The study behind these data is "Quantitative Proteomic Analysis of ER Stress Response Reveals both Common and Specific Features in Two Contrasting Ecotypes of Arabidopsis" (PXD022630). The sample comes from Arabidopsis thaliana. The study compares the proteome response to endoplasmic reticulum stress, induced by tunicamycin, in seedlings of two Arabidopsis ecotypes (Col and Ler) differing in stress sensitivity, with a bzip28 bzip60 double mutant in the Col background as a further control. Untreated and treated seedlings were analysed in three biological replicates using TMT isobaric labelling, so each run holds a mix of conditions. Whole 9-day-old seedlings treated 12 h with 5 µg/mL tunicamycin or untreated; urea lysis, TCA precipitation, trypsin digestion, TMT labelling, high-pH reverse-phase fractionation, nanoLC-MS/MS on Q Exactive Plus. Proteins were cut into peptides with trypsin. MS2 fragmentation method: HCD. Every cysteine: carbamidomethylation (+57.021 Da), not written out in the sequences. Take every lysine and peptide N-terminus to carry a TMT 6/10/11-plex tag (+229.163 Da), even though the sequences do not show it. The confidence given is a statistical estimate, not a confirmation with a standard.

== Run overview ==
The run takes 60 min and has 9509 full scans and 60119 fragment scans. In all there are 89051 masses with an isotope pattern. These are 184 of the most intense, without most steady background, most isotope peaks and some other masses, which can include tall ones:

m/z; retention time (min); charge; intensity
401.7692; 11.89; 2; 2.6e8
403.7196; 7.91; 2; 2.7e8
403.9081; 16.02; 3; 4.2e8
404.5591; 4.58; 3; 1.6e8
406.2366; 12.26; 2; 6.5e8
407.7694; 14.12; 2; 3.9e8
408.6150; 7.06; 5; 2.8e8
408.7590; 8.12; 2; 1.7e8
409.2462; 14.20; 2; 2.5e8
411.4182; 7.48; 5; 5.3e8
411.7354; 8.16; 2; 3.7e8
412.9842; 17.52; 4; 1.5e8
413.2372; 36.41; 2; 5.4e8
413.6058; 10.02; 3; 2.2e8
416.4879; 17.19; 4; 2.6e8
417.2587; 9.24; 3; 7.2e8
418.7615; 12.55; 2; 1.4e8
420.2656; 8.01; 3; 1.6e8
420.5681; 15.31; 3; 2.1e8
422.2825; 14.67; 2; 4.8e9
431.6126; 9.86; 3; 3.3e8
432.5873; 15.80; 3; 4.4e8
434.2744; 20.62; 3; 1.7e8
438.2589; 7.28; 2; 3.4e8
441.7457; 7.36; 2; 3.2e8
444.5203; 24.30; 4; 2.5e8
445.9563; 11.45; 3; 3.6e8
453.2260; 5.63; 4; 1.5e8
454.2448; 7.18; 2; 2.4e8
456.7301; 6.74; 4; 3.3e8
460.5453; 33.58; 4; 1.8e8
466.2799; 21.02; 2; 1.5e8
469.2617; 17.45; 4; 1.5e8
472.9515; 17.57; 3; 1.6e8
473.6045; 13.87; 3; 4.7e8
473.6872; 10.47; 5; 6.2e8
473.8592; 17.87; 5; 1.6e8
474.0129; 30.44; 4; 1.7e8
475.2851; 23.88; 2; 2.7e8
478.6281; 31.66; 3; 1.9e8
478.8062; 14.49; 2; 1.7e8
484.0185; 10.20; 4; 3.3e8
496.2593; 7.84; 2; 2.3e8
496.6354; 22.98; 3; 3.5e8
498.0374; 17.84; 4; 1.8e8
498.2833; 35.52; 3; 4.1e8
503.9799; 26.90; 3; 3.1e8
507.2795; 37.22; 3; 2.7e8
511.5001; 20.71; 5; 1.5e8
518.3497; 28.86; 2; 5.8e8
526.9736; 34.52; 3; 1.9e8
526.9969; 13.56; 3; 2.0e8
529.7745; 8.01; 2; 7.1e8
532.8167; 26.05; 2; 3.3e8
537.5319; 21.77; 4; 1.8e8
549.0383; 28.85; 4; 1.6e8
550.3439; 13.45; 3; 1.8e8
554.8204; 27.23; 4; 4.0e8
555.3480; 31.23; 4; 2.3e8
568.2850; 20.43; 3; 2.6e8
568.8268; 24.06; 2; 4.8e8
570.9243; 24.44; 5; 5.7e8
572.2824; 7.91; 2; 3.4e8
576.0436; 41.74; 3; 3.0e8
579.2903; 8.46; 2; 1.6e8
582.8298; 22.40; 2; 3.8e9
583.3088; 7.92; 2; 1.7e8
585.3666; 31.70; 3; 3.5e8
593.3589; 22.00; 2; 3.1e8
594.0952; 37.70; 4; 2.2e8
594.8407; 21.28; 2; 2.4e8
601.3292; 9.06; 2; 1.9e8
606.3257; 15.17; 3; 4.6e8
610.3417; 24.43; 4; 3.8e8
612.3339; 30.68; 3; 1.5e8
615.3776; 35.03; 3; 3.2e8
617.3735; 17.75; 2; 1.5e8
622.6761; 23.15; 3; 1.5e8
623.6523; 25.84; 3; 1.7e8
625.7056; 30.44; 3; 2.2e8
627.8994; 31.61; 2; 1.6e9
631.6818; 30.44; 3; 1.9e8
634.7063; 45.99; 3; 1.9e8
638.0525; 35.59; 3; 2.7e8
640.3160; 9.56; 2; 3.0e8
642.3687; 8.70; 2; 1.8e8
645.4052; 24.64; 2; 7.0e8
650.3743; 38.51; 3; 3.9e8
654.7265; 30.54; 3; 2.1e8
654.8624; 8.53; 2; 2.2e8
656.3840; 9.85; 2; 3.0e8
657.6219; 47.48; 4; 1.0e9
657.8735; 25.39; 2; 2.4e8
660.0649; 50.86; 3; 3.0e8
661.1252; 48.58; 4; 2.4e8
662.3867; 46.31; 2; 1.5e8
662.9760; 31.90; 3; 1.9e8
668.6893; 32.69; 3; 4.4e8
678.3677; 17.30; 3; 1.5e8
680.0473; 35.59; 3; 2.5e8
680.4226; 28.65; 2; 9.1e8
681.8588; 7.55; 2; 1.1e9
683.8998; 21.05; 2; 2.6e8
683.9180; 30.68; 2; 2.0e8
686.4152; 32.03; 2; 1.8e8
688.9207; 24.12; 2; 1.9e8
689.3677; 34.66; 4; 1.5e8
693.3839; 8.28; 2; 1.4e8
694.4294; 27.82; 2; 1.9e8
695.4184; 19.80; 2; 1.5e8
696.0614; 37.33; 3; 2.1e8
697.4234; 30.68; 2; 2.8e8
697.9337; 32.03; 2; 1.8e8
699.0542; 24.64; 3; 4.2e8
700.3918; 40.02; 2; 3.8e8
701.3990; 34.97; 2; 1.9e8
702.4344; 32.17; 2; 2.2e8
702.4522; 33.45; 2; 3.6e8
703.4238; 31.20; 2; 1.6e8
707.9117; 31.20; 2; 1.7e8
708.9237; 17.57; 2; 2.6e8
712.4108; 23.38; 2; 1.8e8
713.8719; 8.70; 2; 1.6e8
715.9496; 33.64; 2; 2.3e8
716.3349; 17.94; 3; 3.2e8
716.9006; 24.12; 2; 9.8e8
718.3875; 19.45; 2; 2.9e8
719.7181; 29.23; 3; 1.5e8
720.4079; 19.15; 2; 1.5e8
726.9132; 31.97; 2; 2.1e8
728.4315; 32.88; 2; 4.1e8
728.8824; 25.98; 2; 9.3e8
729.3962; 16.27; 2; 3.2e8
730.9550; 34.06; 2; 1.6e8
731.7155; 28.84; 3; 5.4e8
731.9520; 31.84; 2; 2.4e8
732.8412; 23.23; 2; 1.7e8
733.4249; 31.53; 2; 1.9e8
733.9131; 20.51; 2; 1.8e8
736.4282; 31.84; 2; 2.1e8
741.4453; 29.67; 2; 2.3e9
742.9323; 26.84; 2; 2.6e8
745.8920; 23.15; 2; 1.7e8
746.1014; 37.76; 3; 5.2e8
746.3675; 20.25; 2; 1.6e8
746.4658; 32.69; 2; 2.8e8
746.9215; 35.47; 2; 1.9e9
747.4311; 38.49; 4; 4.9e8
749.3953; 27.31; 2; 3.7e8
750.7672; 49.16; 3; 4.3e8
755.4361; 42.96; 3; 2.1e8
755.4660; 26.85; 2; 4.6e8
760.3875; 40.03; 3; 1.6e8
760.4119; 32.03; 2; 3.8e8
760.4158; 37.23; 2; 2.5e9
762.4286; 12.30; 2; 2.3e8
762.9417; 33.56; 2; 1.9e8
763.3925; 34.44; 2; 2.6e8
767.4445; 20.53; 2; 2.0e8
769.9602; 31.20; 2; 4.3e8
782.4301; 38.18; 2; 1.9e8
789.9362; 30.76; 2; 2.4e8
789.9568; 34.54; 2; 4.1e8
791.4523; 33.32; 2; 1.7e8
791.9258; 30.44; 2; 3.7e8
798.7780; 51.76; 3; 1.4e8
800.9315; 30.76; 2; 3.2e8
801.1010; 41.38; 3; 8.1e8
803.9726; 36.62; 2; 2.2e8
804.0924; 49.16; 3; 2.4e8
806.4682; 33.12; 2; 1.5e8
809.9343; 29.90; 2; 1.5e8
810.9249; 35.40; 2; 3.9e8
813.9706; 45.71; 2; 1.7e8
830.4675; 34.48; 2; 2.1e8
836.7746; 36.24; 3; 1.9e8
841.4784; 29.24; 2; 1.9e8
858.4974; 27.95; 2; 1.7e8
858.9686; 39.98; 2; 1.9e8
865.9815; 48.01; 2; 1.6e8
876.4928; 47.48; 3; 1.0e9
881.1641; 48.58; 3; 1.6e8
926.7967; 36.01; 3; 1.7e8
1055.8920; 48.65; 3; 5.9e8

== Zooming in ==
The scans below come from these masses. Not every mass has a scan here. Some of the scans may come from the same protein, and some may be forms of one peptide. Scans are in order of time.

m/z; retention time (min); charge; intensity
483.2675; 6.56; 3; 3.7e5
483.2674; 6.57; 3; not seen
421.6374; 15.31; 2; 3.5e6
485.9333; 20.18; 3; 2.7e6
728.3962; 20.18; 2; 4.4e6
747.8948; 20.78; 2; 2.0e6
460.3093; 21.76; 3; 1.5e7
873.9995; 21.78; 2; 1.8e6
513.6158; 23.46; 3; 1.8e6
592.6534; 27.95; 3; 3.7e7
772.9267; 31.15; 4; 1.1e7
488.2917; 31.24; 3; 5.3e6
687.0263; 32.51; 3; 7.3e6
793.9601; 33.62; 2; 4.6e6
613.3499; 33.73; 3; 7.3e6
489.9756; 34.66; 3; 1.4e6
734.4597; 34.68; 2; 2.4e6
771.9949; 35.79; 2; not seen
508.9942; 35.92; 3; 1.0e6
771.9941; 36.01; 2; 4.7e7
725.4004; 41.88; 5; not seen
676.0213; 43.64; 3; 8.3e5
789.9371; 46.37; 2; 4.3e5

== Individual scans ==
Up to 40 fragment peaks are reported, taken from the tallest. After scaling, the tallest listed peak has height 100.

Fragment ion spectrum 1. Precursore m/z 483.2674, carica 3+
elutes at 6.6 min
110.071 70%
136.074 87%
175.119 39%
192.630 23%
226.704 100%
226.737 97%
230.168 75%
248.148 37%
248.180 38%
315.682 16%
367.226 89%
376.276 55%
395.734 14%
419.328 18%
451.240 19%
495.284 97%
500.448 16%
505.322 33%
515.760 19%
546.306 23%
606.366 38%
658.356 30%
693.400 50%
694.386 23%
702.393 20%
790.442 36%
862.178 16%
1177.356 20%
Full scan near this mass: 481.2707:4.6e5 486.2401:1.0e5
Candidate: HQYPSTEK 0.99
Protein: Protein GIGANTEA (GI, Q9SQI2)
Peaks accounted for:
110.071 70% [imm H]
136.074 87% [imm Y]
175.119 39% [none]
192.630 23% [none]
226.704 100% [none]
226.737 97% [none]
230.168 75% [cleaved tag]
248.148 37% [b2 2+]
248.180 38% [none]
315.682 16% [none]
367.226 89% [b1]
376.276 55% [y1]
395.734 14% [y5 2+]
419.328 18% [none]
451.240 19% [none]
495.284 97% [b2]
500.448 16% [none]
505.322 33% [y2]
515.760 19% [none]
546.306 23% [none]
606.366 38% [y3]
658.356 30% [b3]
693.400 50% [y4]
694.386 23% [none]
702.393 20% [none]
790.442 36% [y5]
862.178 16% [none]
1177.356 20% [none]

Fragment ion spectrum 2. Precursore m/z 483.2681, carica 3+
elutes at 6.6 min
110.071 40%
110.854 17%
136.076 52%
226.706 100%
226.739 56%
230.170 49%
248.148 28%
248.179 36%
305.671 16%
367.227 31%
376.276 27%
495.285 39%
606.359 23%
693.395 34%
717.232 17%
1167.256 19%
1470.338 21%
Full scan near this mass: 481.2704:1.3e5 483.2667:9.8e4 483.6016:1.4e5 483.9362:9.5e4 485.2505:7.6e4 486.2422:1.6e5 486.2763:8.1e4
The same precursor as scan 1 and at about the same time. Shared peaks include that scan's b1, b2, b2 2+, y1, y3 and y4.
Candidate: HQYPSTEK 0.99
Protein: Protein GIGANTEA (GI, Q9SQI2)
Peaks accounted for:
110.071 40% [imm H]
110.854 17% [none]
136.076 52% [imm Y]
226.706 100% [none]
226.739 56% [none]
230.170 49% [cleaved tag]
248.148 28% [b2 2+]
248.179 36% [none]
305.671 16% [none]
367.227 31% [b1]
376.276 27% [y1]
495.285 39% [b2]
606.359 23% [y3]
693.395 34% [y4]
717.232 17% [none]
1167.256 19% [none]
1470.338 21% [none]

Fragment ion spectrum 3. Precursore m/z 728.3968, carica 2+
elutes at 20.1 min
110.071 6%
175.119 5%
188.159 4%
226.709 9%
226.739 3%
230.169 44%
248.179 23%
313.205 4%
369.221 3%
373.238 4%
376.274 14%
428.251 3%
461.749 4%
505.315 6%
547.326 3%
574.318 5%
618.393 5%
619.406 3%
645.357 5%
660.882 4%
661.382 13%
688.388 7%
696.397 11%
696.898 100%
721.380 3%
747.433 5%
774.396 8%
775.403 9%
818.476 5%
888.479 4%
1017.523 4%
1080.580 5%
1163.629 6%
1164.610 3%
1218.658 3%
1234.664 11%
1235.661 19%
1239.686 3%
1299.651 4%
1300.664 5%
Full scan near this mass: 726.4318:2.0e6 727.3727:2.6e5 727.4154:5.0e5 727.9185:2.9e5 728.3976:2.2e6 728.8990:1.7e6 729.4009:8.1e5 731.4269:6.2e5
Candidate: M[Oxidation]NFAEIEK 0.90
Protein: Dihydrolipoyllysine-residue succinyltransferase component of 2-oxoglutarate dehydrogenase complex 2, mitochondrial (At4g26910, Q8H107)
Peaks accounted for:
110.071 6% [none]
175.119 5% [none]
188.159 4% [none]
226.709 9% [none]
226.739 3% [none]
230.169 44% [cleaved tag]
248.179 23% [none]
313.205 4% [none]
369.221 3% [none]
373.238 4% [none]
376.274 14% [y1]
428.251 3% [none]
461.749 4% [none]
505.315 6% [y2]
547.326 3% [none]
574.318 5% [b3-CH4SO]
618.393 5% [y3]
619.406 3% [y3 isotope]
645.357 5% [b4-CH4SO]
660.882 4% [none]
661.382 13% [none]
688.388 7% [none]
696.397 11% [p-CH4SO 2+]
696.898 100% [none]
721.380 3% [none]
747.433 5% [y4]
774.396 8% [b5-CH4SO]
775.403 9% [none]
818.476 5% [y5]
888.479 4% [none]
1017.523 4% [none]
1080.580 5% [none]
1163.629 6% [none]
1164.610 3% [none]
1218.658 3% [none]
1234.664 11% [none]
1235.661 19% [none]
1239.686 3% [none]
1299.651 4% [none]
1300.664 5% [none]

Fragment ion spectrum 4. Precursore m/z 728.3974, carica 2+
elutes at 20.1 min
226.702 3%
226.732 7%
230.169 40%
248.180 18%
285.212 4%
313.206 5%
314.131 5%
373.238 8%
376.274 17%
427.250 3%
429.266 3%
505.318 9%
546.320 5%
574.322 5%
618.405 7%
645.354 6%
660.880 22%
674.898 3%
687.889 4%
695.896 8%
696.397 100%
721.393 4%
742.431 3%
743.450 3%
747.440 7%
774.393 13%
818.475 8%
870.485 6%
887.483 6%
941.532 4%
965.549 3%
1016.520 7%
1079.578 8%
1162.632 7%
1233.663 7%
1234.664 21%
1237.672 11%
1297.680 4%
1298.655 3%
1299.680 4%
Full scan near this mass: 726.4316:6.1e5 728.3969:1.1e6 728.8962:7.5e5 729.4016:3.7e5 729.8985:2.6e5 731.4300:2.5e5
The same precursor as scan 3 and at about the same time. The peaks in common include that scan's y1, y2, y3, y4 and y5.
Candidate: M[Oxidation]NFAEIEK 0.90
Protein: Dihydrolipoyllysine-residue succinyltransferase component of 2-oxoglutarate dehydrogenase complex 2, mitochondrial (At4g26910, Q8H107)
Peaks accounted for:
226.702 3% [none]
226.732 7% [none]
230.169 40% [cleaved tag]
248.180 18% [none]
285.212 4% [none]
313.206 5% [none]
314.131 5% [none]
373.238 8% [none]
376.274 17% [y1]
427.250 3% [b2-CH4SO]
429.266 3% [none]
505.318 9% [y2]
546.320 5% [none]
574.322 5% [b3-CH4SO]
618.405 7% [y3]
645.354 6% [b4-CH4SO]
660.880 22% [none]
674.898 3% [none]
687.889 4% [none]
695.896 8% [none]
696.397 100% [p-CH4SO 2+]
721.393 4% [none]
742.431 3% [none]
743.450 3% [none]
747.440 7% [y4]
774.393 13% [b5-CH4SO]
818.475 8% [y5]
870.485 6% [none]
887.483 6% [b6-CH4SO]
941.532 4% [none]
965.549 3% [y6]
1016.520 7% [b7-CH4SO]
1079.578 8% [y7]
1162.632 7% [none]
1233.663 7% [none]
1234.664 21% [none]
1237.672 11% [none]
1297.680 4% [none]
1298.655 3% [none]
1299.680 4% [none]

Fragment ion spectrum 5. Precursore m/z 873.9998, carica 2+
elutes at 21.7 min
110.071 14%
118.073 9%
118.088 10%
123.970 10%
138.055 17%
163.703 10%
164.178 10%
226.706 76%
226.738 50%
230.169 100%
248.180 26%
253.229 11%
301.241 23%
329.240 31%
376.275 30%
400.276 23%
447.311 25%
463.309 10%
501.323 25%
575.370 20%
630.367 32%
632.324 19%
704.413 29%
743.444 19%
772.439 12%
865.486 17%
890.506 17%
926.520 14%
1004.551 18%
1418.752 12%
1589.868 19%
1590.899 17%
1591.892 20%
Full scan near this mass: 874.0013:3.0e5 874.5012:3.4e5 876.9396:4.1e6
Candidate: VATEINSVEQAK 0.99
Protein: Magnesium-chelatase subunit ChlI-2, chloroplastic (CHLI2, Q5XF33)
Peaks accounted for:
110.071 14% [none]
118.073 9% [none]
118.088 10% [none]
123.970 10% [none]
138.055 17% [none]
163.703 10% [none]
164.178 10% [none]
226.706 76% [none]
226.738 50% [none]
230.169 100% [cleaved tag]
248.180 26% [none]
253.229 11% [none]
301.241 23% [a1]
329.240 31% [b1]
376.275 30% [y1]
400.276 23% [b2]
447.311 25% [y2]
463.309 10% [none]
501.323 25% [b3]
575.370 20% [y3]
630.367 32% [b4]
632.324 19% [none]
704.413 29% [y4]
743.444 19% [b5]
772.439 12% [none]
865.486 17% [p-NH3 2+]
890.506 17% [y6]
926.520 14% [b7-H2O]
1004.551 18% [y7]
1418.752 12% [y11]
1589.868 19% [none]
1590.899 17% [none]
1591.892 20% [none]

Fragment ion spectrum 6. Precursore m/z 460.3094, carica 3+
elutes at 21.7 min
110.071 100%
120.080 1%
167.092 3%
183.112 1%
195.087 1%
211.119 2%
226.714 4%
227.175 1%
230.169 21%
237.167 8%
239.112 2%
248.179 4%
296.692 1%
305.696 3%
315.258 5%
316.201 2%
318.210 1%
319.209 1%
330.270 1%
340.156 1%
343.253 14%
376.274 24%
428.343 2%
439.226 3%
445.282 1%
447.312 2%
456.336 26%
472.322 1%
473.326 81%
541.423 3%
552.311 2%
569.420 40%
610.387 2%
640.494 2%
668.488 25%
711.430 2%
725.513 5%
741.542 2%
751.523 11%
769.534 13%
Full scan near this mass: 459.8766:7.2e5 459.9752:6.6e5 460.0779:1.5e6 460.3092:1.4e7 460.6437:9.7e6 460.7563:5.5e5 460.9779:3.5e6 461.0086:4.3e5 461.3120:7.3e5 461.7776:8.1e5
Candidate: IILVTHPK 0.99
Protein: Trafficking protein particle complex subunit (At1g51160, A0A384KVJ5)
Peaks accounted for:
110.071 100% [imm H]
120.080 1% [none]
167.092 3% [none]
183.112 1% [none]
195.087 1% [none]
211.119 2% [int(TH-CO)]
226.714 4% [none]
227.175 1% [int(IL)]
230.169 21% [cleaved tag]
237.167 8% [y2 2+]
239.112 2% [int(TH)]
248.179 4% [none]
296.692 1% [none]
305.696 3% [y3 2+]
315.258 5% [a1]
316.201 2% [none]
318.210 1% [none]
319.209 1% [none]
330.270 1% [none]
340.156 1% [none]
343.253 14% [b1]
376.274 24% [y1]
428.343 2% [a2]
439.226 3% [none]
445.282 1% [none]
447.312 2% [none]
456.336 26% [b2]
472.322 1% [none]
473.326 81% [y2]
541.423 3% [a3]
552.311 2% [none]
569.420 40% [b3]
610.387 2% [y3]
640.494 2% [a4]
668.488 25% [b4]
711.430 2% [y4]
725.513 5% [none]
741.542 2% [a5]
751.523 11% [b5-H2O]
769.534 13% [b5]

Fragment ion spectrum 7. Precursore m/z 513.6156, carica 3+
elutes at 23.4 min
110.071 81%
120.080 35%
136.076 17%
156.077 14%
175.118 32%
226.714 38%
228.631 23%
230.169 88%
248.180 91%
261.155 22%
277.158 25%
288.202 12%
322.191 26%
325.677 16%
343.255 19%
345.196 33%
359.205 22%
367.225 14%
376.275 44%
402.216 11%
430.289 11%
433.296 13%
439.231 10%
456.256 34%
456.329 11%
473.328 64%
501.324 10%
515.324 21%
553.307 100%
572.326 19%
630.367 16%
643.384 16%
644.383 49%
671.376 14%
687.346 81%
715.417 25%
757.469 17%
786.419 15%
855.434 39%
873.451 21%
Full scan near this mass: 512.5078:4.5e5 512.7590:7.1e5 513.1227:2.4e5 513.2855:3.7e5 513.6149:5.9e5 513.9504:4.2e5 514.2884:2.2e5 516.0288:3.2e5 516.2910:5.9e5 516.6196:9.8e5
Candidate: N[Deamidated]GLGDVSLPPPSR 0.99
Protein: Uridine nucleosidase 1 (URH1, Q9SJM7)
Peaks accounted for:
110.071 81% [none]
120.080 35% [none]
136.076 17% [none]
156.077 14% [none]
175.118 32% [y1]
226.714 38% [none]
228.631 23% [y4 2+]
230.169 88% [cleaved tag]
248.180 91% [none]
261.155 22% [none]
277.158 25% [y5 2+]
288.202 12% [none]
322.191 26% [none]
325.677 16% [none]
343.255 19% [none]
345.196 33% [b1]
359.205 22% [y3]
367.225 14% [none]
376.275 44% [none]
402.216 11% [b2]
430.289 11% [none]
433.296 13% [none]
439.231 10% [y4-NH3]
456.256 34% [y4]
456.329 11% [none]
473.328 64% [none]
501.324 10% [none]
515.324 21% [none]
553.307 100% [y5]
572.326 19% [b4]
630.367 16% [none]
643.384 16% [none]
644.383 49% [none]
671.376 14% [none]
687.346 81% [b5]
715.417 25% [none]
757.469 17% [none]
786.419 15% [b6]
855.434 39% [b7-H2O]
873.451 21% [b7]

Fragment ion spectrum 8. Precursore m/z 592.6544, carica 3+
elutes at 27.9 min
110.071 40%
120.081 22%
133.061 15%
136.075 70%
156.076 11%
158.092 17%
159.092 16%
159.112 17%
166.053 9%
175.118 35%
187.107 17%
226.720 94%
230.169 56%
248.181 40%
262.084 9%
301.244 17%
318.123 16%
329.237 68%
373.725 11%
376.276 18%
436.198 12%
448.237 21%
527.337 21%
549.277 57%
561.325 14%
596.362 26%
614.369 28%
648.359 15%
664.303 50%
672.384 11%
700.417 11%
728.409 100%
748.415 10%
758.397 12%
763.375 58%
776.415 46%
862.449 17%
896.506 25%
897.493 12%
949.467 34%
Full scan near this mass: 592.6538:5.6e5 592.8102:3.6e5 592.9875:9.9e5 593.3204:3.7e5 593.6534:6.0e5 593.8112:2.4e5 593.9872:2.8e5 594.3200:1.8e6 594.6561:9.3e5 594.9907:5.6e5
Candidate: VPTSNVSVVDLTCR 0.99
Protein: Glyceraldehyde-3-phosphate dehydrogenase GAPCP1, chloroplastic (GAPCP1, Q9SAJ6)
Peaks accounted for:
110.071 40% [none]
120.081 22% [none]
133.061 15% [none]
136.075 70% [none]
156.076 11% [none]
158.092 17% [y1-NH3]
159.092 16% [none]
159.112 17% [int(VS-CO)]
166.053 9% [none]
175.118 35% [y1]
187.107 17% [int(VS)]
226.720 94% [none]
230.169 56% [cleaved tag]
248.181 40% [none]
262.084 9% [int(TC)]
301.244 17% [a1]
318.123 16% [y2-NH3]
329.237 68% [b1]
373.725 11% [none]
376.276 18% [none]
436.198 12% [y3]
448.237 21% [none]
527.337 21% [b3]
549.277 57% [y4]
561.325 14% [none]
596.362 26% [b4-H2O]
614.369 28% [b4]
648.359 15% [none]
664.303 50% [y5]
672.384 11% [none]
700.417 11% [a5]
728.409 100% [b5]
748.415 10% [none]
758.397 12% [none]
763.375 58% [y6]
776.415 46% [none]
862.449 17% [y7]
896.506 25% [b7-H2O]
897.493 12% [b7-NH3]
949.467 34% [y8]

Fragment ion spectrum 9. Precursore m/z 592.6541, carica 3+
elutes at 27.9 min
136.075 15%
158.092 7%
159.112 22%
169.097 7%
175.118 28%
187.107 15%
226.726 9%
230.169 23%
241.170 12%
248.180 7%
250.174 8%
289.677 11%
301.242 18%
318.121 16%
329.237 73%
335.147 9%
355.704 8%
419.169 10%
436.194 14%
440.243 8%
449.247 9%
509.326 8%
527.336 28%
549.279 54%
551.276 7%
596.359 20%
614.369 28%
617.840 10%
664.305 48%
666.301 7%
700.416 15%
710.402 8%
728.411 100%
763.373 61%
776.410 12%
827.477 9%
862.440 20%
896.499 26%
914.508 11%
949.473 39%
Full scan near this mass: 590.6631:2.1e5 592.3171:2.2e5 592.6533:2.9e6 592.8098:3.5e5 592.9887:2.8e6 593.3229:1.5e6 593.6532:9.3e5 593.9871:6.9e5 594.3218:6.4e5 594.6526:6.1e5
The same precursor as scan 8 and at about the same time. Shared peaks include that scan's b5, y1, y3, y4, y5, y6, y7 and y8.
Candidate: VPTSNVSVVDLTCR 0.99
Protein: Glyceraldehyde-3-phosphate dehydrogenase GAPCP1, chloroplastic (GAPCP1, Q9SAJ6)
Peaks accounted for:
136.075 15% [none]
158.092 7% [y1-NH3]
159.112 22% [int(VS-CO)]
169.097 7% [int(VS-H2O)]
175.118 28% [y1]
187.107 15% [int(VS)]
226.726 9% [none]
230.169 23% [cleaved tag]
241.170 12% [none]
248.180 7% [none]
250.174 8% [none]
289.677 11% [none]
301.242 18% [a1]
318.121 16% [y2-NH3]
329.237 73% [b1]
335.147 9% [y2]
355.704 8% [none]
419.169 10% [y3-NH3]
436.194 14% [y3]
440.243 8% [none]
449.247 9% [none]
509.326 8% [b3-H2O]
527.336 28% [b3]
549.279 54% [y4]
551.276 7% [none]
596.359 20% [b4-H2O]
614.369 28% [b4]
617.840 10% [none]
664.305 48% [y5]
666.301 7% [none]
700.416 15% [a5]
710.402 8% [b5-H2O]
728.411 100% [b5]
763.373 61% [y6]
776.410 12% [none]
827.477 9% [b6]
862.440 20% [y7]
896.499 26% [b7-H2O]
914.508 11% [b7]
949.473 39% [y8]

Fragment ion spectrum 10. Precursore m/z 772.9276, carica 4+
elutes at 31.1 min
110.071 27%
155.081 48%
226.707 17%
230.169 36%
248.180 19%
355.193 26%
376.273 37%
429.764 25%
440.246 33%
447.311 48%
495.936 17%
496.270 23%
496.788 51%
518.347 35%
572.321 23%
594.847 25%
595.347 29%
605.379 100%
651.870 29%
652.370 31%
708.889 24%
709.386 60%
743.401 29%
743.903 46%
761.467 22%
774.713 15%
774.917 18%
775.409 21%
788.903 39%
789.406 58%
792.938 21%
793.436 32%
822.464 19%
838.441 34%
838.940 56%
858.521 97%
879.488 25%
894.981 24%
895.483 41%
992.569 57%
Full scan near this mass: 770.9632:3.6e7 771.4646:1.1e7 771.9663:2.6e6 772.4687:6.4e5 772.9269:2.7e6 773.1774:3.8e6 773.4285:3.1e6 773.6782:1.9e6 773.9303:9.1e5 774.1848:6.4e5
Candidate: AAAEHIGLPVNNCVLVAGSQPGVSAAK 0.99
Protein: Haloacid dehalogenase-like hydrolase (HAD) superfamily protein (AXX17_At5g43410, A0A178UCH3)
Peaks accounted for:
110.071 27% [imm H]
155.081 48% [int(PG)]
226.707 17% [none]
230.169 36% [cleaved tag]
248.180 19% [none]
355.193 26% [b5 2+]
376.273 37% [y1]
429.764 25% [y7 2+]
440.246 33% [b7 2+]
447.311 48% [y2]
495.936 17% [none]
496.270 23% [none]
496.788 51% [b8 2+]
518.347 35% [y3]
572.321 23% [b4]
594.847 25% [b10 2+]
595.347 29% [b10 2+ isotope]
605.379 100% [y4]
651.870 29% [b11 2+]
652.370 31% [b11 2+ isotope]
708.889 24% [b12 2+]
709.386 60% [b5]
743.401 29% [none]
743.903 46% [none]
761.467 22% [y6]
774.713 15% [none]
774.917 18% [none]
775.409 21% [none]
788.903 39% [b13 2+]
789.406 58% [b13 2+ isotope]
792.938 21% [none]
793.436 32% [none]
822.464 19% [b6]
838.441 34% [b14 2+]
838.940 56% [b14 2+ isotope]
858.521 97% [y7]
879.488 25% [b7]
894.981 24% [b15 2+]
895.483 41% [b15 2+ isotope]
992.569 57% [b8]

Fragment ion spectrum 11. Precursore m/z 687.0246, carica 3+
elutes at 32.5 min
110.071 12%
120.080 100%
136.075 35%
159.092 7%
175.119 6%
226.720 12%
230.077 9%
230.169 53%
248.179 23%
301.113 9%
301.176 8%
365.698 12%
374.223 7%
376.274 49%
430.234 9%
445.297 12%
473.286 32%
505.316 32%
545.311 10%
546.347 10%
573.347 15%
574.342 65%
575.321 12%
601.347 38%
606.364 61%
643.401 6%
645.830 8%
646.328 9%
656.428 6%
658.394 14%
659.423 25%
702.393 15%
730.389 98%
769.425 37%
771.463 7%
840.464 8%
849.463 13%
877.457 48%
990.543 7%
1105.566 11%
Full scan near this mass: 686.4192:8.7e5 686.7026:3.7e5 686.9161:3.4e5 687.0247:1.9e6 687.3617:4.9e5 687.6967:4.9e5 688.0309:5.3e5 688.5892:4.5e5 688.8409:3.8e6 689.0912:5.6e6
Candidate: SGVQEFIDNAYTEK 0.99
Protein: Haloacid dehalogenase-like hydrolase (HAD) superfamily protein (AXX17_At5g43410, A0A178UCH3)
Peaks accounted for:
110.071 12% [none]
120.080 100% [imm F]
136.075 35% [imm Y]
159.092 7% [none]
175.119 6% [none]
226.720 12% [none]
230.077 9% [int(DN)]
230.169 53% [cleaved tag]
248.179 23% [none]
301.113 9% [int(DNA)]
301.176 8% [none]
365.698 12% [none]
374.223 7% [b2]
376.274 49% [y1]
430.234 9% [none]
445.297 12% [a3]
473.286 32% [b3]
505.316 32% [y2]
545.311 10% [none]
546.347 10% [none]
573.347 15% [a4]
574.342 65% [none]
575.321 12% [none]
601.347 38% [b4]
606.364 61% [y3]
643.401 6% [none]
645.830 8% [none]
646.328 9% [none]
656.428 6% [none]
658.394 14% [none]
659.423 25% [none]
702.393 15% [a5]
730.389 98% [b5]
769.425 37% [y4]
771.463 7% [none]
840.464 8% [y5]
849.463 13% [a6]
877.457 48% [b6]
990.543 7% [b7]
1105.566 11% [b8]

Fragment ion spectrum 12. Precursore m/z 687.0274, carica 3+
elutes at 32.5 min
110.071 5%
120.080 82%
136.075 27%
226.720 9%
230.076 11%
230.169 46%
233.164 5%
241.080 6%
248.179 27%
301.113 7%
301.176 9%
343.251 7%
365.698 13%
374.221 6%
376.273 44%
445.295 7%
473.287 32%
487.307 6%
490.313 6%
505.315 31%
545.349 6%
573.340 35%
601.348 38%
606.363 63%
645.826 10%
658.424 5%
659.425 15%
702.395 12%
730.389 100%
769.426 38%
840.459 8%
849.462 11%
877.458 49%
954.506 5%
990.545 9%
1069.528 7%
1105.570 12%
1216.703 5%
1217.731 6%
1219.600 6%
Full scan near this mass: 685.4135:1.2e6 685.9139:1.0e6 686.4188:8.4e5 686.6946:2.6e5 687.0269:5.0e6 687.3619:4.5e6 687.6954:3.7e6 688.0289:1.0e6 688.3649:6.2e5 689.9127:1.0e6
The same precursor as scan 11 and at about the same time. Recurring here: scan 11's b6, b7, b8, y1, y2, y3, y4 and y5.
Candidate: SGVQEFIDNAYTEK 0.99
Protein: Haloacid dehalogenase-like hydrolase (HAD) superfamily protein (AXX17_At5g43410, A0A178UCH3)
Peaks accounted for:
110.071 5% [none]
120.080 82% [imm F]
136.075 27% [imm Y]
226.720 9% [none]
230.076 11% [int(DN)]
230.169 46% [cleaved tag]
233.164 5% [none]
241.080 6% [none]
248.179 27% [none]
301.113 7% [int(DNA)]
301.176 9% [none]
343.251 7% [none]
365.698 13% [none]
374.221 6% [b2]
376.273 44% [y1]
445.295 7% [a3]
473.287 32% [b3]
487.307 6% [y2-H2O]
490.313 6% [none]
505.315 31% [y2]
545.349 6% [none]
573.340 35% [none]
601.348 38% [b4]
606.363 63% [y3]
645.826 10% [none]
658.424 5% [none]
659.425 15% [none]
702.395 12% [a5]
730.389 100% [b5]
769.426 38% [y4]
840.459 8% [y5]
849.462 11% [a6]
877.458 49% [b6]
954.506 5% [y6]
990.545 9% [b7]
1069.528 7% [y7]
1105.570 12% [b8]
1216.703 5% [none]
1217.731 6% [none]
1219.600 6% [b9]

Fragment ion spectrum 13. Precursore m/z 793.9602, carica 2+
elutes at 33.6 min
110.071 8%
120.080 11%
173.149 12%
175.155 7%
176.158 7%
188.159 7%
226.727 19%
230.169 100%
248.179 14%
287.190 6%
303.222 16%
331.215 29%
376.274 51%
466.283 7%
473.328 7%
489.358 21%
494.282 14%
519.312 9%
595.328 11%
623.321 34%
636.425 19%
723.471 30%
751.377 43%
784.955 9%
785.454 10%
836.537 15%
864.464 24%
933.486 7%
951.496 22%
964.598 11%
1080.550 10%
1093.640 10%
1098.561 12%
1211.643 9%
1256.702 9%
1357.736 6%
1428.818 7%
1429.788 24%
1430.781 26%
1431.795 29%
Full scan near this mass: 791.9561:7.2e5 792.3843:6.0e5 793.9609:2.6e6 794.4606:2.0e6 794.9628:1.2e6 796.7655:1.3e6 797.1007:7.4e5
Candidate: TYEQLSFLK 0.99
Protein: Serine carboxypeptidase-like 49 (SCPL49, P32826)
Peaks accounted for:
110.071 8% [none]
120.080 11% [imm F]
173.149 12% [none]
175.155 7% [none]
176.158 7% [none]
188.159 7% [none]
226.727 19% [none]
230.169 100% [cleaved tag]
248.179 14% [none]
287.190 6% [none]
303.222 16% [a1]
331.215 29% [b1]
376.274 51% [y1]
466.283 7% [a2]
473.328 7% [none]
489.358 21% [y2]
494.282 14% [b2]
519.312 9% [none]
595.328 11% [a3]
623.321 34% [b3]
636.425 19% [y3]
723.471 30% [none]
751.377 43% [b4]
784.955 9% [p-H2O 2+]
785.454 10% [p-NH3 2+]
836.537 15% [y5]
864.464 24% [b5]
933.486 7% [b6-H2O]
951.496 22% [b6]
964.598 11% [y6]
1080.550 10% [b7-H2O]
1093.640 10% [y7]
1098.561 12% [b7]
1211.643 9% [b8]
1256.702 9% [y8]
1357.736 6% [none]
1428.818 7% [none]
1429.788 24% [none]
1430.781 26% [none]
1431.795 29% [none]

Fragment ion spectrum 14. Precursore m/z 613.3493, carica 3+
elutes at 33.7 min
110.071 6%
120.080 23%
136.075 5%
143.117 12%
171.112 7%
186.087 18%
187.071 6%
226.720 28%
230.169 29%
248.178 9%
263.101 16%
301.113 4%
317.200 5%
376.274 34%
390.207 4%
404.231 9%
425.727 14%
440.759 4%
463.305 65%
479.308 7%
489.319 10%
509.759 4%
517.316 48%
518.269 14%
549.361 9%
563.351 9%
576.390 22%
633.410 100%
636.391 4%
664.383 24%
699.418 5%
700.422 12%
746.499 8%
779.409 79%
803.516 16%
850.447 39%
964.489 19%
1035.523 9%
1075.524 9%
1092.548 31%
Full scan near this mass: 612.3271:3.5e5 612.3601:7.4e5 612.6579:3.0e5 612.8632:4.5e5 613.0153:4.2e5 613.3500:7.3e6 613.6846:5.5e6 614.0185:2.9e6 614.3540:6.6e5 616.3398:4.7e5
Candidate: SSIFDANAGIGLSK 0.99
Protein: Glyceraldehyde-3-phosphate dehydrogenase GAPCP1, chloroplastic (GAPCP1, Q9SAJ6) (or a close relative)
Peaks accounted for:
110.071 6% [none]
120.080 23% [imm F]
136.075 5% [none]
143.117 12% [int(GI-CO)]
171.112 7% [int(GI)]
186.087 18% [int(AN)]
187.071 6% [int(DA)]
226.720 28% [none]
230.169 29% [cleaved tag]
248.178 9% [none]
263.101 16% [int(FD)]
301.113 4% [int(DAN)]
317.200 5% [b1]
376.274 34% [y1]
390.207 4% [none]
404.231 9% [b2]
425.727 14% [none]
440.759 4% [none]
463.305 65% [y2]
479.308 7% [none]
489.319 10% [a3]
509.759 4% [none]
517.316 48% [b3]
518.269 14% [none]
549.361 9% [none]
563.351 9% [none]
576.390 22% [y3]
633.410 100% [y4]
636.391 4% [a4]
664.383 24% [b4]
699.418 5% [none]
700.422 12% [none]
746.499 8% [y5]
779.409 79% [b5]
803.516 16% [y6]
850.447 39% [b6]
964.489 19% [b7]
1035.523 9% [b8]
1075.524 9% [b9-NH3]
1092.548 31% [b9]

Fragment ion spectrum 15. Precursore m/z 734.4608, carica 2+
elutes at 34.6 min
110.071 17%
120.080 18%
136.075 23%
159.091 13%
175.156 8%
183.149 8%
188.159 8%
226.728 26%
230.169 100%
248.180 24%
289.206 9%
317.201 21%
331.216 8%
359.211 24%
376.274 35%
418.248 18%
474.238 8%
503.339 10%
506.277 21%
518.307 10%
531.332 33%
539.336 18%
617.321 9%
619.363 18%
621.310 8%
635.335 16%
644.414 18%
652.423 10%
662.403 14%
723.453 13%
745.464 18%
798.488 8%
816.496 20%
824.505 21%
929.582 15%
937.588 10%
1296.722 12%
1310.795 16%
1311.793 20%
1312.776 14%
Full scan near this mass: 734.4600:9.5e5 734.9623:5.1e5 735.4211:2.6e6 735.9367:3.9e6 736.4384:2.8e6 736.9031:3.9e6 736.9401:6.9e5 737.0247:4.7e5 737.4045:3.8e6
Candidate: STLITALYK 0.99
Protein: ABC transporter C family member 4 (ABCC4, Q7DM58) (or a close relative)
Peaks accounted for:
110.071 17% [none]
120.080 18% [none]
136.075 23% [imm Y]
159.091 13% [none]
175.156 8% [none]
183.149 8% [none]
188.159 8% [none]
226.728 26% [none]
230.169 100% [cleaved tag]
248.180 24% [none]
289.206 9% [a1]
317.201 21% [b1]
331.216 8% [none]
359.211 24% [none]
376.274 35% [y1]
418.248 18% [b2]
474.238 8% [none]
503.339 10% [a3]
506.277 21% [none]
518.307 10% [none]
531.332 33% [b3]
539.336 18% [y2]
617.321 9% [none]
619.363 18% [none]
621.310 8% [none]
635.335 16% [none]
644.414 18% [b4]
652.423 10% [y3]
662.403 14% [none]
723.453 13% [y4]
745.464 18% [b5]
798.488 8% [b6-H2O]
816.496 20% [b6]
824.505 21% [y5]
929.582 15% [b7]
937.588 10% [y6]
1296.722 12% [none]
1310.795 16% [none]
1311.793 20% [none]
1312.776 14% [none]

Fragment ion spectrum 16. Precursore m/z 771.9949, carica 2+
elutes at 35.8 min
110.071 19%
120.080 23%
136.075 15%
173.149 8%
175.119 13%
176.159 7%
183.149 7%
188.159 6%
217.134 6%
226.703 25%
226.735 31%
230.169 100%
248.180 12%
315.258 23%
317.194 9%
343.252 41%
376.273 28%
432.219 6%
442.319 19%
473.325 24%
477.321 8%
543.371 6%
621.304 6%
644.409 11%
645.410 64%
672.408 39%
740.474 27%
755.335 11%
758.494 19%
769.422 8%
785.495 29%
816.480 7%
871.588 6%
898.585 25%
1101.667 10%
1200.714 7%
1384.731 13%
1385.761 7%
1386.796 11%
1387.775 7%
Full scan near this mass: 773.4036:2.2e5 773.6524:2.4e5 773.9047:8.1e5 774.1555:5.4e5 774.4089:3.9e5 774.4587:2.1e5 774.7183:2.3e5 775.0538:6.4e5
Candidate: IVTEILPATK 0.99
Protein: peptide-methionine (S)-S-oxide reductase (AXX17_At4g29030, A0A178UYS9)
Peaks accounted for:
110.071 19% [none]
120.080 23% [none]
136.075 15% [none]
173.149 8% [none]
175.119 13% [none]
176.159 7% [none]
183.149 7% [none]
188.159 6% [none]
217.134 6% [none]
226.703 25% [none]
226.735 31% [none]
230.169 100% [cleaved tag]
248.180 12% [none]
315.258 23% [a1]
317.194 9% [none]
343.252 41% [b1]
376.273 28% [y1]
432.219 6% [none]
442.319 19% [b2]
473.325 24% [none]
477.321 8% [y2]
543.371 6% [b3]
621.304 6% [none]
644.409 11% [a4]
645.410 64% [y4]
672.408 39% [b4]
740.474 27% [y5-H2O]
755.335 11% [none]
758.494 19% [y5]
769.422 8% [none]
785.495 29% [b5]
816.480 7% [none]
871.588 6% [y6]
898.585 25% [b6]
1101.667 10% [y8]
1200.714 7% [none]
1384.731 13% [none]
1385.761 7% [none]
1386.796 11% [none]
1387.775 7% [none]

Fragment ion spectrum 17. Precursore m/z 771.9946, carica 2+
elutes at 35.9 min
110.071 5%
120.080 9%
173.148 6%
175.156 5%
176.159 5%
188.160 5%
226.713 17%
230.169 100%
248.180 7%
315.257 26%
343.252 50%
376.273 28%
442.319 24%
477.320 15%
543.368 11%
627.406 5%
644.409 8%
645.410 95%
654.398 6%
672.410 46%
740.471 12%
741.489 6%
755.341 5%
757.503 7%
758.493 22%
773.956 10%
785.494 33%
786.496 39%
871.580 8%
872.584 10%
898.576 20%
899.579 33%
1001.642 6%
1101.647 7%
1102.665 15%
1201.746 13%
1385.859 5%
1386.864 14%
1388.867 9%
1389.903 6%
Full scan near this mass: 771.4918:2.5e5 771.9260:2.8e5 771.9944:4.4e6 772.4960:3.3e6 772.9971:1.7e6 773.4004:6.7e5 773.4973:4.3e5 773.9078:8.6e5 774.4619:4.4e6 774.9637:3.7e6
Same precursor as scan 16 and at about the same time. Shared peaks include scan 16's b4, b5, b6, y1, y2, y4, y5 and y6.
Candidate: IVTEILPATK 0.99
Protein: peptide-methionine (S)-S-oxide reductase (AXX17_At4g29030, A0A178UYS9)
Peaks accounted for:
110.071 5% [none]
120.080 9% [none]
173.148 6% [none]
175.156 5% [none]
176.159 5% [none]
188.160 5% [none]
226.713 17% [none]
230.169 100% [cleaved tag]
248.180 7% [none]
315.257 26% [a1]
343.252 50% [b1]
376.273 28% [y1]
442.319 24% [b2]
477.320 15% [y2]
543.368 11% [b3]
627.406 5% [y4-H2O]
644.409 8% [a4]
645.410 95% [y4]
654.398 6% [b4-H2O]
672.410 46% [b4]
740.471 12% [none]
741.489 6% [none]
755.341 5% [none]
757.503 7% [a5]
758.493 22% [y5]
773.956 10% [none]
785.494 33% [b5]
786.496 39% [none]
871.580 8% [y6]
872.584 10% [none]
898.576 20% [b6]
899.579 33% [none]
1001.642 6% [none]
1101.647 7% [none]
1102.665 15% [none]
1201.746 13% [none]
1385.859 5% [none]
1386.864 14% [none]
1388.867 9% [none]
1389.903 6% [none]

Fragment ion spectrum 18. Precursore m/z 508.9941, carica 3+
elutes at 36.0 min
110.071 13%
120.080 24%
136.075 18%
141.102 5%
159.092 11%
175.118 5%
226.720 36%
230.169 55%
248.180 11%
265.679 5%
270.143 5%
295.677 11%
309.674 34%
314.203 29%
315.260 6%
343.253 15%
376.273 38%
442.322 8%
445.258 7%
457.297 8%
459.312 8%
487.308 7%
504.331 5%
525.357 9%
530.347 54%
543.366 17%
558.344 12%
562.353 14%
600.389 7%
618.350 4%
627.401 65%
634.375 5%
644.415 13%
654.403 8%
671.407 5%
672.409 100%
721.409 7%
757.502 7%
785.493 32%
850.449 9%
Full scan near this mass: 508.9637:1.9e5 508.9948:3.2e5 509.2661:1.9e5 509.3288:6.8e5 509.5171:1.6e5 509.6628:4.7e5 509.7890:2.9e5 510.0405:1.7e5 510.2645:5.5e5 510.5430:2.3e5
Against scan 17, this peptide measures about 18.01 Da lighter. The peaks in common include scan 17's b1, b2, b3, b4, b5 and y1. Shifted by that mass: that scan's y2 to 459.31, y4 to 627.40.
Candidate: IVTEILPAT[Dehydrated]K 0.90
Protein: peptide-methionine (S)-S-oxide reductase (AXX17_At4g29030, A0A178UYS9)
Peaks accounted for:
110.071 13% [none]
120.080 24% [none]
136.075 18% [none]
141.102 5% [none]
159.092 11% [none]
175.118 5% [none]
226.720 36% [none]
230.169 55% [cleaved tag]
248.180 11% [none]
265.679 5% [y3 2+]
270.143 5% [none]
295.677 11% [none]
309.674 34% [none]
314.203 29% [y4 2+]
315.260 6% [a1]
343.253 15% [b1]
376.273 38% [y1]
442.322 8% [b2]
445.258 7% [none]
457.297 8% [none]
459.312 8% [y2]
487.308 7% [none]
504.331 5% [none]
525.357 9% [b3-H2O]
530.347 54% [y3]
543.366 17% [b3]
558.344 12% [none]
562.353 14% [none]
600.389 7% [none]
618.350 4% [none]
627.401 65% [y4]
634.375 5% [none]
644.415 13% [a4]
654.403 8% [b4-H2O]
671.407 5% [none]
672.409 100% [b4]
721.409 7% [none]
757.502 7% [a5]
785.493 32% [b5]
850.449 9% [none]

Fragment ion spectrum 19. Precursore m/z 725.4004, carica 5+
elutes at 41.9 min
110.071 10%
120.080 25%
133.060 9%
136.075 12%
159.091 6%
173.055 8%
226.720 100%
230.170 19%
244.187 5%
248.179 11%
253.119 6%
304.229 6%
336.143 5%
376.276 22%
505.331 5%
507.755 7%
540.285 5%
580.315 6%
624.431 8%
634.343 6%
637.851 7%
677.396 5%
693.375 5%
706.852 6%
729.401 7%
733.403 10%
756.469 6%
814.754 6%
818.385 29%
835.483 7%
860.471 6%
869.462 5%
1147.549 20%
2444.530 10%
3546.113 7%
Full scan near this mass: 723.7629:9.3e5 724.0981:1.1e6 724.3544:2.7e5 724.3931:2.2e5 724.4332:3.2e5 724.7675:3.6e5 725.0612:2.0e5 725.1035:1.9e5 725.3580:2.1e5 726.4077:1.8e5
Candidate: not identified

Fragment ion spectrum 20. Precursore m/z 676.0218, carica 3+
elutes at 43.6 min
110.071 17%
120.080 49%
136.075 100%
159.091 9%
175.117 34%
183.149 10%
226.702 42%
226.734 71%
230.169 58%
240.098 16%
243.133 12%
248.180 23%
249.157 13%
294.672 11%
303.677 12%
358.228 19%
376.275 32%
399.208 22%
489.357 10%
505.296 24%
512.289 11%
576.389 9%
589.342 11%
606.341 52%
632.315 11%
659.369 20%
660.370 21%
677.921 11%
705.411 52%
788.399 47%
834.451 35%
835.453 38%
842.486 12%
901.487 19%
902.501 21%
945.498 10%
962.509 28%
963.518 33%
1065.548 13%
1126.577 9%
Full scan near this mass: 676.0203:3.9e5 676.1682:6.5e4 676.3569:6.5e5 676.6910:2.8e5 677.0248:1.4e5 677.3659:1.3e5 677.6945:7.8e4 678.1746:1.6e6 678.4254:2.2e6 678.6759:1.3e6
Candidate: QFTVEQYIEFLSHR 0.99
Protein: GDSL esterase/lipase At5g45950 (At5g45950, Q9FJ41)
Peaks accounted for:
110.071 17% [imm H]
120.080 49% [imm F]
136.075 100% [imm Y]
159.091 9% [none]
175.117 34% [y1]
183.149 10% [none]
226.702 42% [none]
226.734 71% [none]
230.169 58% [cleaved tag]
240.098 16% [none]
243.133 12% [int(IE)]
248.180 23% [none]
249.157 13% [none]
294.672 11% [none]
303.677 12% [none]
358.228 19% [b1]
376.275 32% [none]
399.208 22% [y3]
489.357 10% [none]
505.296 24% [b2]
512.289 11% [y4]
576.389 9% [none]
589.342 11% [none]
606.341 52% [b3]
632.315 11% [none]
659.369 20% [none]
660.370 21% [none]
677.921 11% [none]
705.411 52% [b4]
788.399 47% [y6]
834.451 35% [b5]
835.453 38% [b5 isotope]
842.486 12% [none]
901.487 19% [y7]
902.501 21% [y7 isotope]
945.498 10% [none]
962.509 28% [b6]
963.518 33% [b6 isotope]
1065.548 13% [none]
1126.577 9% [none]

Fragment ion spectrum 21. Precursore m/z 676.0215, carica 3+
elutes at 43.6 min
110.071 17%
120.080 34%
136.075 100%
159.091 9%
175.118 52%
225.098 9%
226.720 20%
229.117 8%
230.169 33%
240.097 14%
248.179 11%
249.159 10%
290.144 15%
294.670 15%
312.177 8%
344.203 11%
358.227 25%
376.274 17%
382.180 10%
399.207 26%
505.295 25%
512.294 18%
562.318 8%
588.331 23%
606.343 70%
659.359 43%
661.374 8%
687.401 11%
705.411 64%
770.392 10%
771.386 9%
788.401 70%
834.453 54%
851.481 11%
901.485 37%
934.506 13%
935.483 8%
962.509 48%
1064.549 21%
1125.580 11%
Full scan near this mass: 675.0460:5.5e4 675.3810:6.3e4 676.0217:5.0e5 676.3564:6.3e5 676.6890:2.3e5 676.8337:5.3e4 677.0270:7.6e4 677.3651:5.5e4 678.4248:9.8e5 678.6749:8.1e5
The same precursor as scan 20 and at about the same time. The peaks in common include scan 20's b4, b5, b6, y1, y3, y4, y6 and y7.
Candidate: QFTVEQYIEFLSHR 0.99
Protein: GDSL esterase/lipase At5g45950 (At5g45950, Q9FJ41)
Peaks accounted for:
110.071 17% [imm H]
120.080 34% [imm F]
136.075 100% [imm Y]
159.091 9% [none]
175.118 52% [y1]
225.098 9% [int(SH)]
226.720 20% [none]
229.117 8% [int(VE)]
230.169 33% [cleaved tag]
240.097 14% [none]
248.179 11% [none]
249.159 10% [none]
290.144 15% [none]
294.670 15% [none]
312.177 8% [y2]
344.203 11% [none]
358.227 25% [b1]
376.274 17% [none]
382.180 10% [y3-NH3]
399.207 26% [y3]
505.295 25% [b2]
512.294 18% [y4]
562.318 8% [none]
588.331 23% [b3-H2O]
606.343 70% [b3]
659.359 43% [y5]
661.374 8% [none]
687.401 11% [b4-H2O]
705.411 64% [b4]
770.392 10% [y6-H2O]
771.386 9% [y6-H2O isotope]
788.401 70% [y6]
834.453 54% [b5]
851.481 11% [none]
901.485 37% [y7]
934.506 13% [a6]
935.483 8% [none]
962.509 48% [b6]
1064.549 21% [y8]
1125.580 11% [b7]

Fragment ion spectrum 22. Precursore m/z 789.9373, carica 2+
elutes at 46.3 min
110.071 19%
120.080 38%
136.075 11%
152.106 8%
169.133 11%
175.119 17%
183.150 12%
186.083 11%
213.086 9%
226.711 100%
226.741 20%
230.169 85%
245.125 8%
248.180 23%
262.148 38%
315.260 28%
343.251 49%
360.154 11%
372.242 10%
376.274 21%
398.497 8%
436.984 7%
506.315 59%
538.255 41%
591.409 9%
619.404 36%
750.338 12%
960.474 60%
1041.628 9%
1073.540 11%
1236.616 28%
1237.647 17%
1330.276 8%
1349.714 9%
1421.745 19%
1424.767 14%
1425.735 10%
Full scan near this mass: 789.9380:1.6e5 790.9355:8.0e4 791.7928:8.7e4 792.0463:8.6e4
Candidate: IYIPLPDFESR 0.99
Protein: Katanin p60 ATPase-containing subunit A1 (AAA1, Q9SEX2)
Peaks accounted for:
110.071 19% [none]
120.080 38% [imm F]
136.075 11% [imm Y]
152.106 8% [none]
169.133 11% [none]
175.119 17% [y1]
183.150 12% [none]
186.083 11% [none]
213.086 9% [int(PD)]
226.711 100% [none]
226.741 20% [none]
230.169 85% [cleaved tag]
245.125 8% [y2-NH3]
248.180 23% [none]
262.148 38% [y2]
315.260 28% [a1]
343.251 49% [b1]
360.154 11% [int(PDF)]
372.242 10% [none]
376.274 21% [none]
398.497 8% [none]
436.984 7% [none]
506.315 59% [b2]
538.255 41% [y4]
591.409 9% [a3]
619.404 36% [b3]
750.338 12% [y6]
960.474 60% [y8]
1041.628 9% [b7]
1073.540 11% [y9]
1236.616 28% [y10]
1237.647 17% [none]
1330.276 8% [none]
1349.714 9% [none]
1421.745 19% [none]
1424.767 14% [none]
1425.735 10% [none]

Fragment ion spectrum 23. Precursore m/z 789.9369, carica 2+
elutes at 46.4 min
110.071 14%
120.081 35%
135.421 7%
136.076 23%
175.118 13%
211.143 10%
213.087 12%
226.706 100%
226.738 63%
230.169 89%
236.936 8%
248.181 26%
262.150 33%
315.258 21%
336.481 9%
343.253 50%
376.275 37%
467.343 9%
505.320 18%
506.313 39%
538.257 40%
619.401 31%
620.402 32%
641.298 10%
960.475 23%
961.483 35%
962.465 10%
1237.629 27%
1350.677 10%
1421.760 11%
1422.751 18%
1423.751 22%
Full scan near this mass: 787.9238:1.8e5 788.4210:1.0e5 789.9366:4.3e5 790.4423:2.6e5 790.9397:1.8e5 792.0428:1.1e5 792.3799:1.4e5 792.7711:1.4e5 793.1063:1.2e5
The same precursor as scan 22 and at about the same time. Shared peaks include scan 22's b1, b2, b3, y1, y2, y4 and y8.
Candidate: IYIPLPDFESR 0.99
Protein: Katanin p60 ATPase-containing subunit A1 (AAA1, Q9SEX2)
Peaks accounted for:
110.071 14% [none]
120.081 35% [imm F]
135.421 7% [none]
136.076 23% [imm Y]
175.118 13% [y1]
211.143 10% [none]
213.087 12% [none]
226.706 100% [none]
226.738 63% [none]
230.169 89% [cleaved tag]
236.936 8% [none]
248.181 26% [none]
262.150 33% [y2]
315.258 21% [a1]
336.481 9% [none]
343.253 50% [b1]
376.275 37% [none]
467.343 9% [none]
505.320 18% [none]
506.313 39% [b2]
538.257 40% [y4]
619.401 31% [b3]
620.402 32% [none]
641.298 10% [none]
960.475 23% [y8]
961.483 35% [none]
962.465 10% [none]
1237.629 27% [none]
1350.677 10% [none]
1421.760 11% [none]
1422.751 18% [none]
1423.751 22% [none]

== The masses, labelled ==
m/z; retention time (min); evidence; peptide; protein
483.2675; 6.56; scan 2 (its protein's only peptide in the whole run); HQYPSTEK; GI (rests on one peptide)
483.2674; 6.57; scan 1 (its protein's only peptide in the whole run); HQYPSTEK; GI (rests on one peptide)
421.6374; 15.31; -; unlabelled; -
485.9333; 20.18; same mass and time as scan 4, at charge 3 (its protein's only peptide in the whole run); M[Oxidation]NFAEIEK; At4g26910 (rests on one peptide)
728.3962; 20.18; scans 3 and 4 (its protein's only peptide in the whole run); M[Oxidation]NFAEIEK; At4g26910 (rests on one peptide)
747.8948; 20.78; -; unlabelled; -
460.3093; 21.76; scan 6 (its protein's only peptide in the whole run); IILVTHPK; Trafficking protein particle complex subunit (A0A384KVJ5) (rests on one peptide)
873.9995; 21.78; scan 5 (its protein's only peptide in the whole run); VATEINSVEQAK; CHLI2 (rests on one peptide)
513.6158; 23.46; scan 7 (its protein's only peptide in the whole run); N[Deamidated]GLGDVSLPPPSR; URH1 (rests on one peptide)
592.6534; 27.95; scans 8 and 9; VPTSNVSVVDLTCR; GAPCP1
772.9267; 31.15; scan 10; AAAEHIGLPVNNCVLVAGSQPGVSAAK; Haloacid dehalogenase-like hydrolase (HAD) superfamily protein (A0A178UCH3)
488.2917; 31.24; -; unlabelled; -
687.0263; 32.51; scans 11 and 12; SGVQEFIDNAYTEK; Haloacid dehalogenase-like hydrolase (HAD) superfamily protein (A0A178UCH3)
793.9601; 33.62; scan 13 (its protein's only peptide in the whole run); TYEQLSFLK; SCPL49 (rests on one peptide)
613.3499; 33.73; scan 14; SSIFDANAGIGLSK; GAPCP1 (or a close relative)
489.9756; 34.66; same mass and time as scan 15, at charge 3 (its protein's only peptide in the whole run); STLITALYK; ABCC4 (or a close relative) (rests on one peptide)
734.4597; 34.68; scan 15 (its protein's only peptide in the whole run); STLITALYK; ABCC4 (or a close relative) (rests on one peptide)
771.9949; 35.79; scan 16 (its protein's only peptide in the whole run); IVTEILPATK; peptide-methionine (S)-S-oxide reductase (A0A178UYS9) (rests on one peptide)
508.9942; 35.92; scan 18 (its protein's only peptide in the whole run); IVTEILPAT[Dehydrated]K; peptide-methionine (S)-S-oxide reductase (A0A178UYS9) (rests on one peptide)
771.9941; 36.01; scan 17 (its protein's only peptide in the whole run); IVTEILPATK; peptide-methionine (S)-S-oxide reductase (A0A178UYS9) (rests on one peptide)
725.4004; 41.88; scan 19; unlabelled; -
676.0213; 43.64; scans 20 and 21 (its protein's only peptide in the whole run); QFTVEQYIEFLSHR; At5g45950 (rests on one peptide)
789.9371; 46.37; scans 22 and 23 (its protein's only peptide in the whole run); IYIPLPDFESR; AAA1 (rests on one peptide)

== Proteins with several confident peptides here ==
- Scans 8, 9 and 14: 2 peptides of Glyceraldehyde-3-phosphate dehydrogenase GAPCP1, chloroplastic (GAPCP1, Q9SAJ6). These scans cover residues 319-332 and 376-389 of its 422 residues. 1 of the peptides could also come from a close relative.
- Scans 10, 11 and 12: 2 peptides of Haloacid dehalogenase-like hydrolase (HAD) superfamily protein (AXX17_At5g43410, A0A178UCH3). These scans cover residues 48-61 and 169-195 of its 240 residues.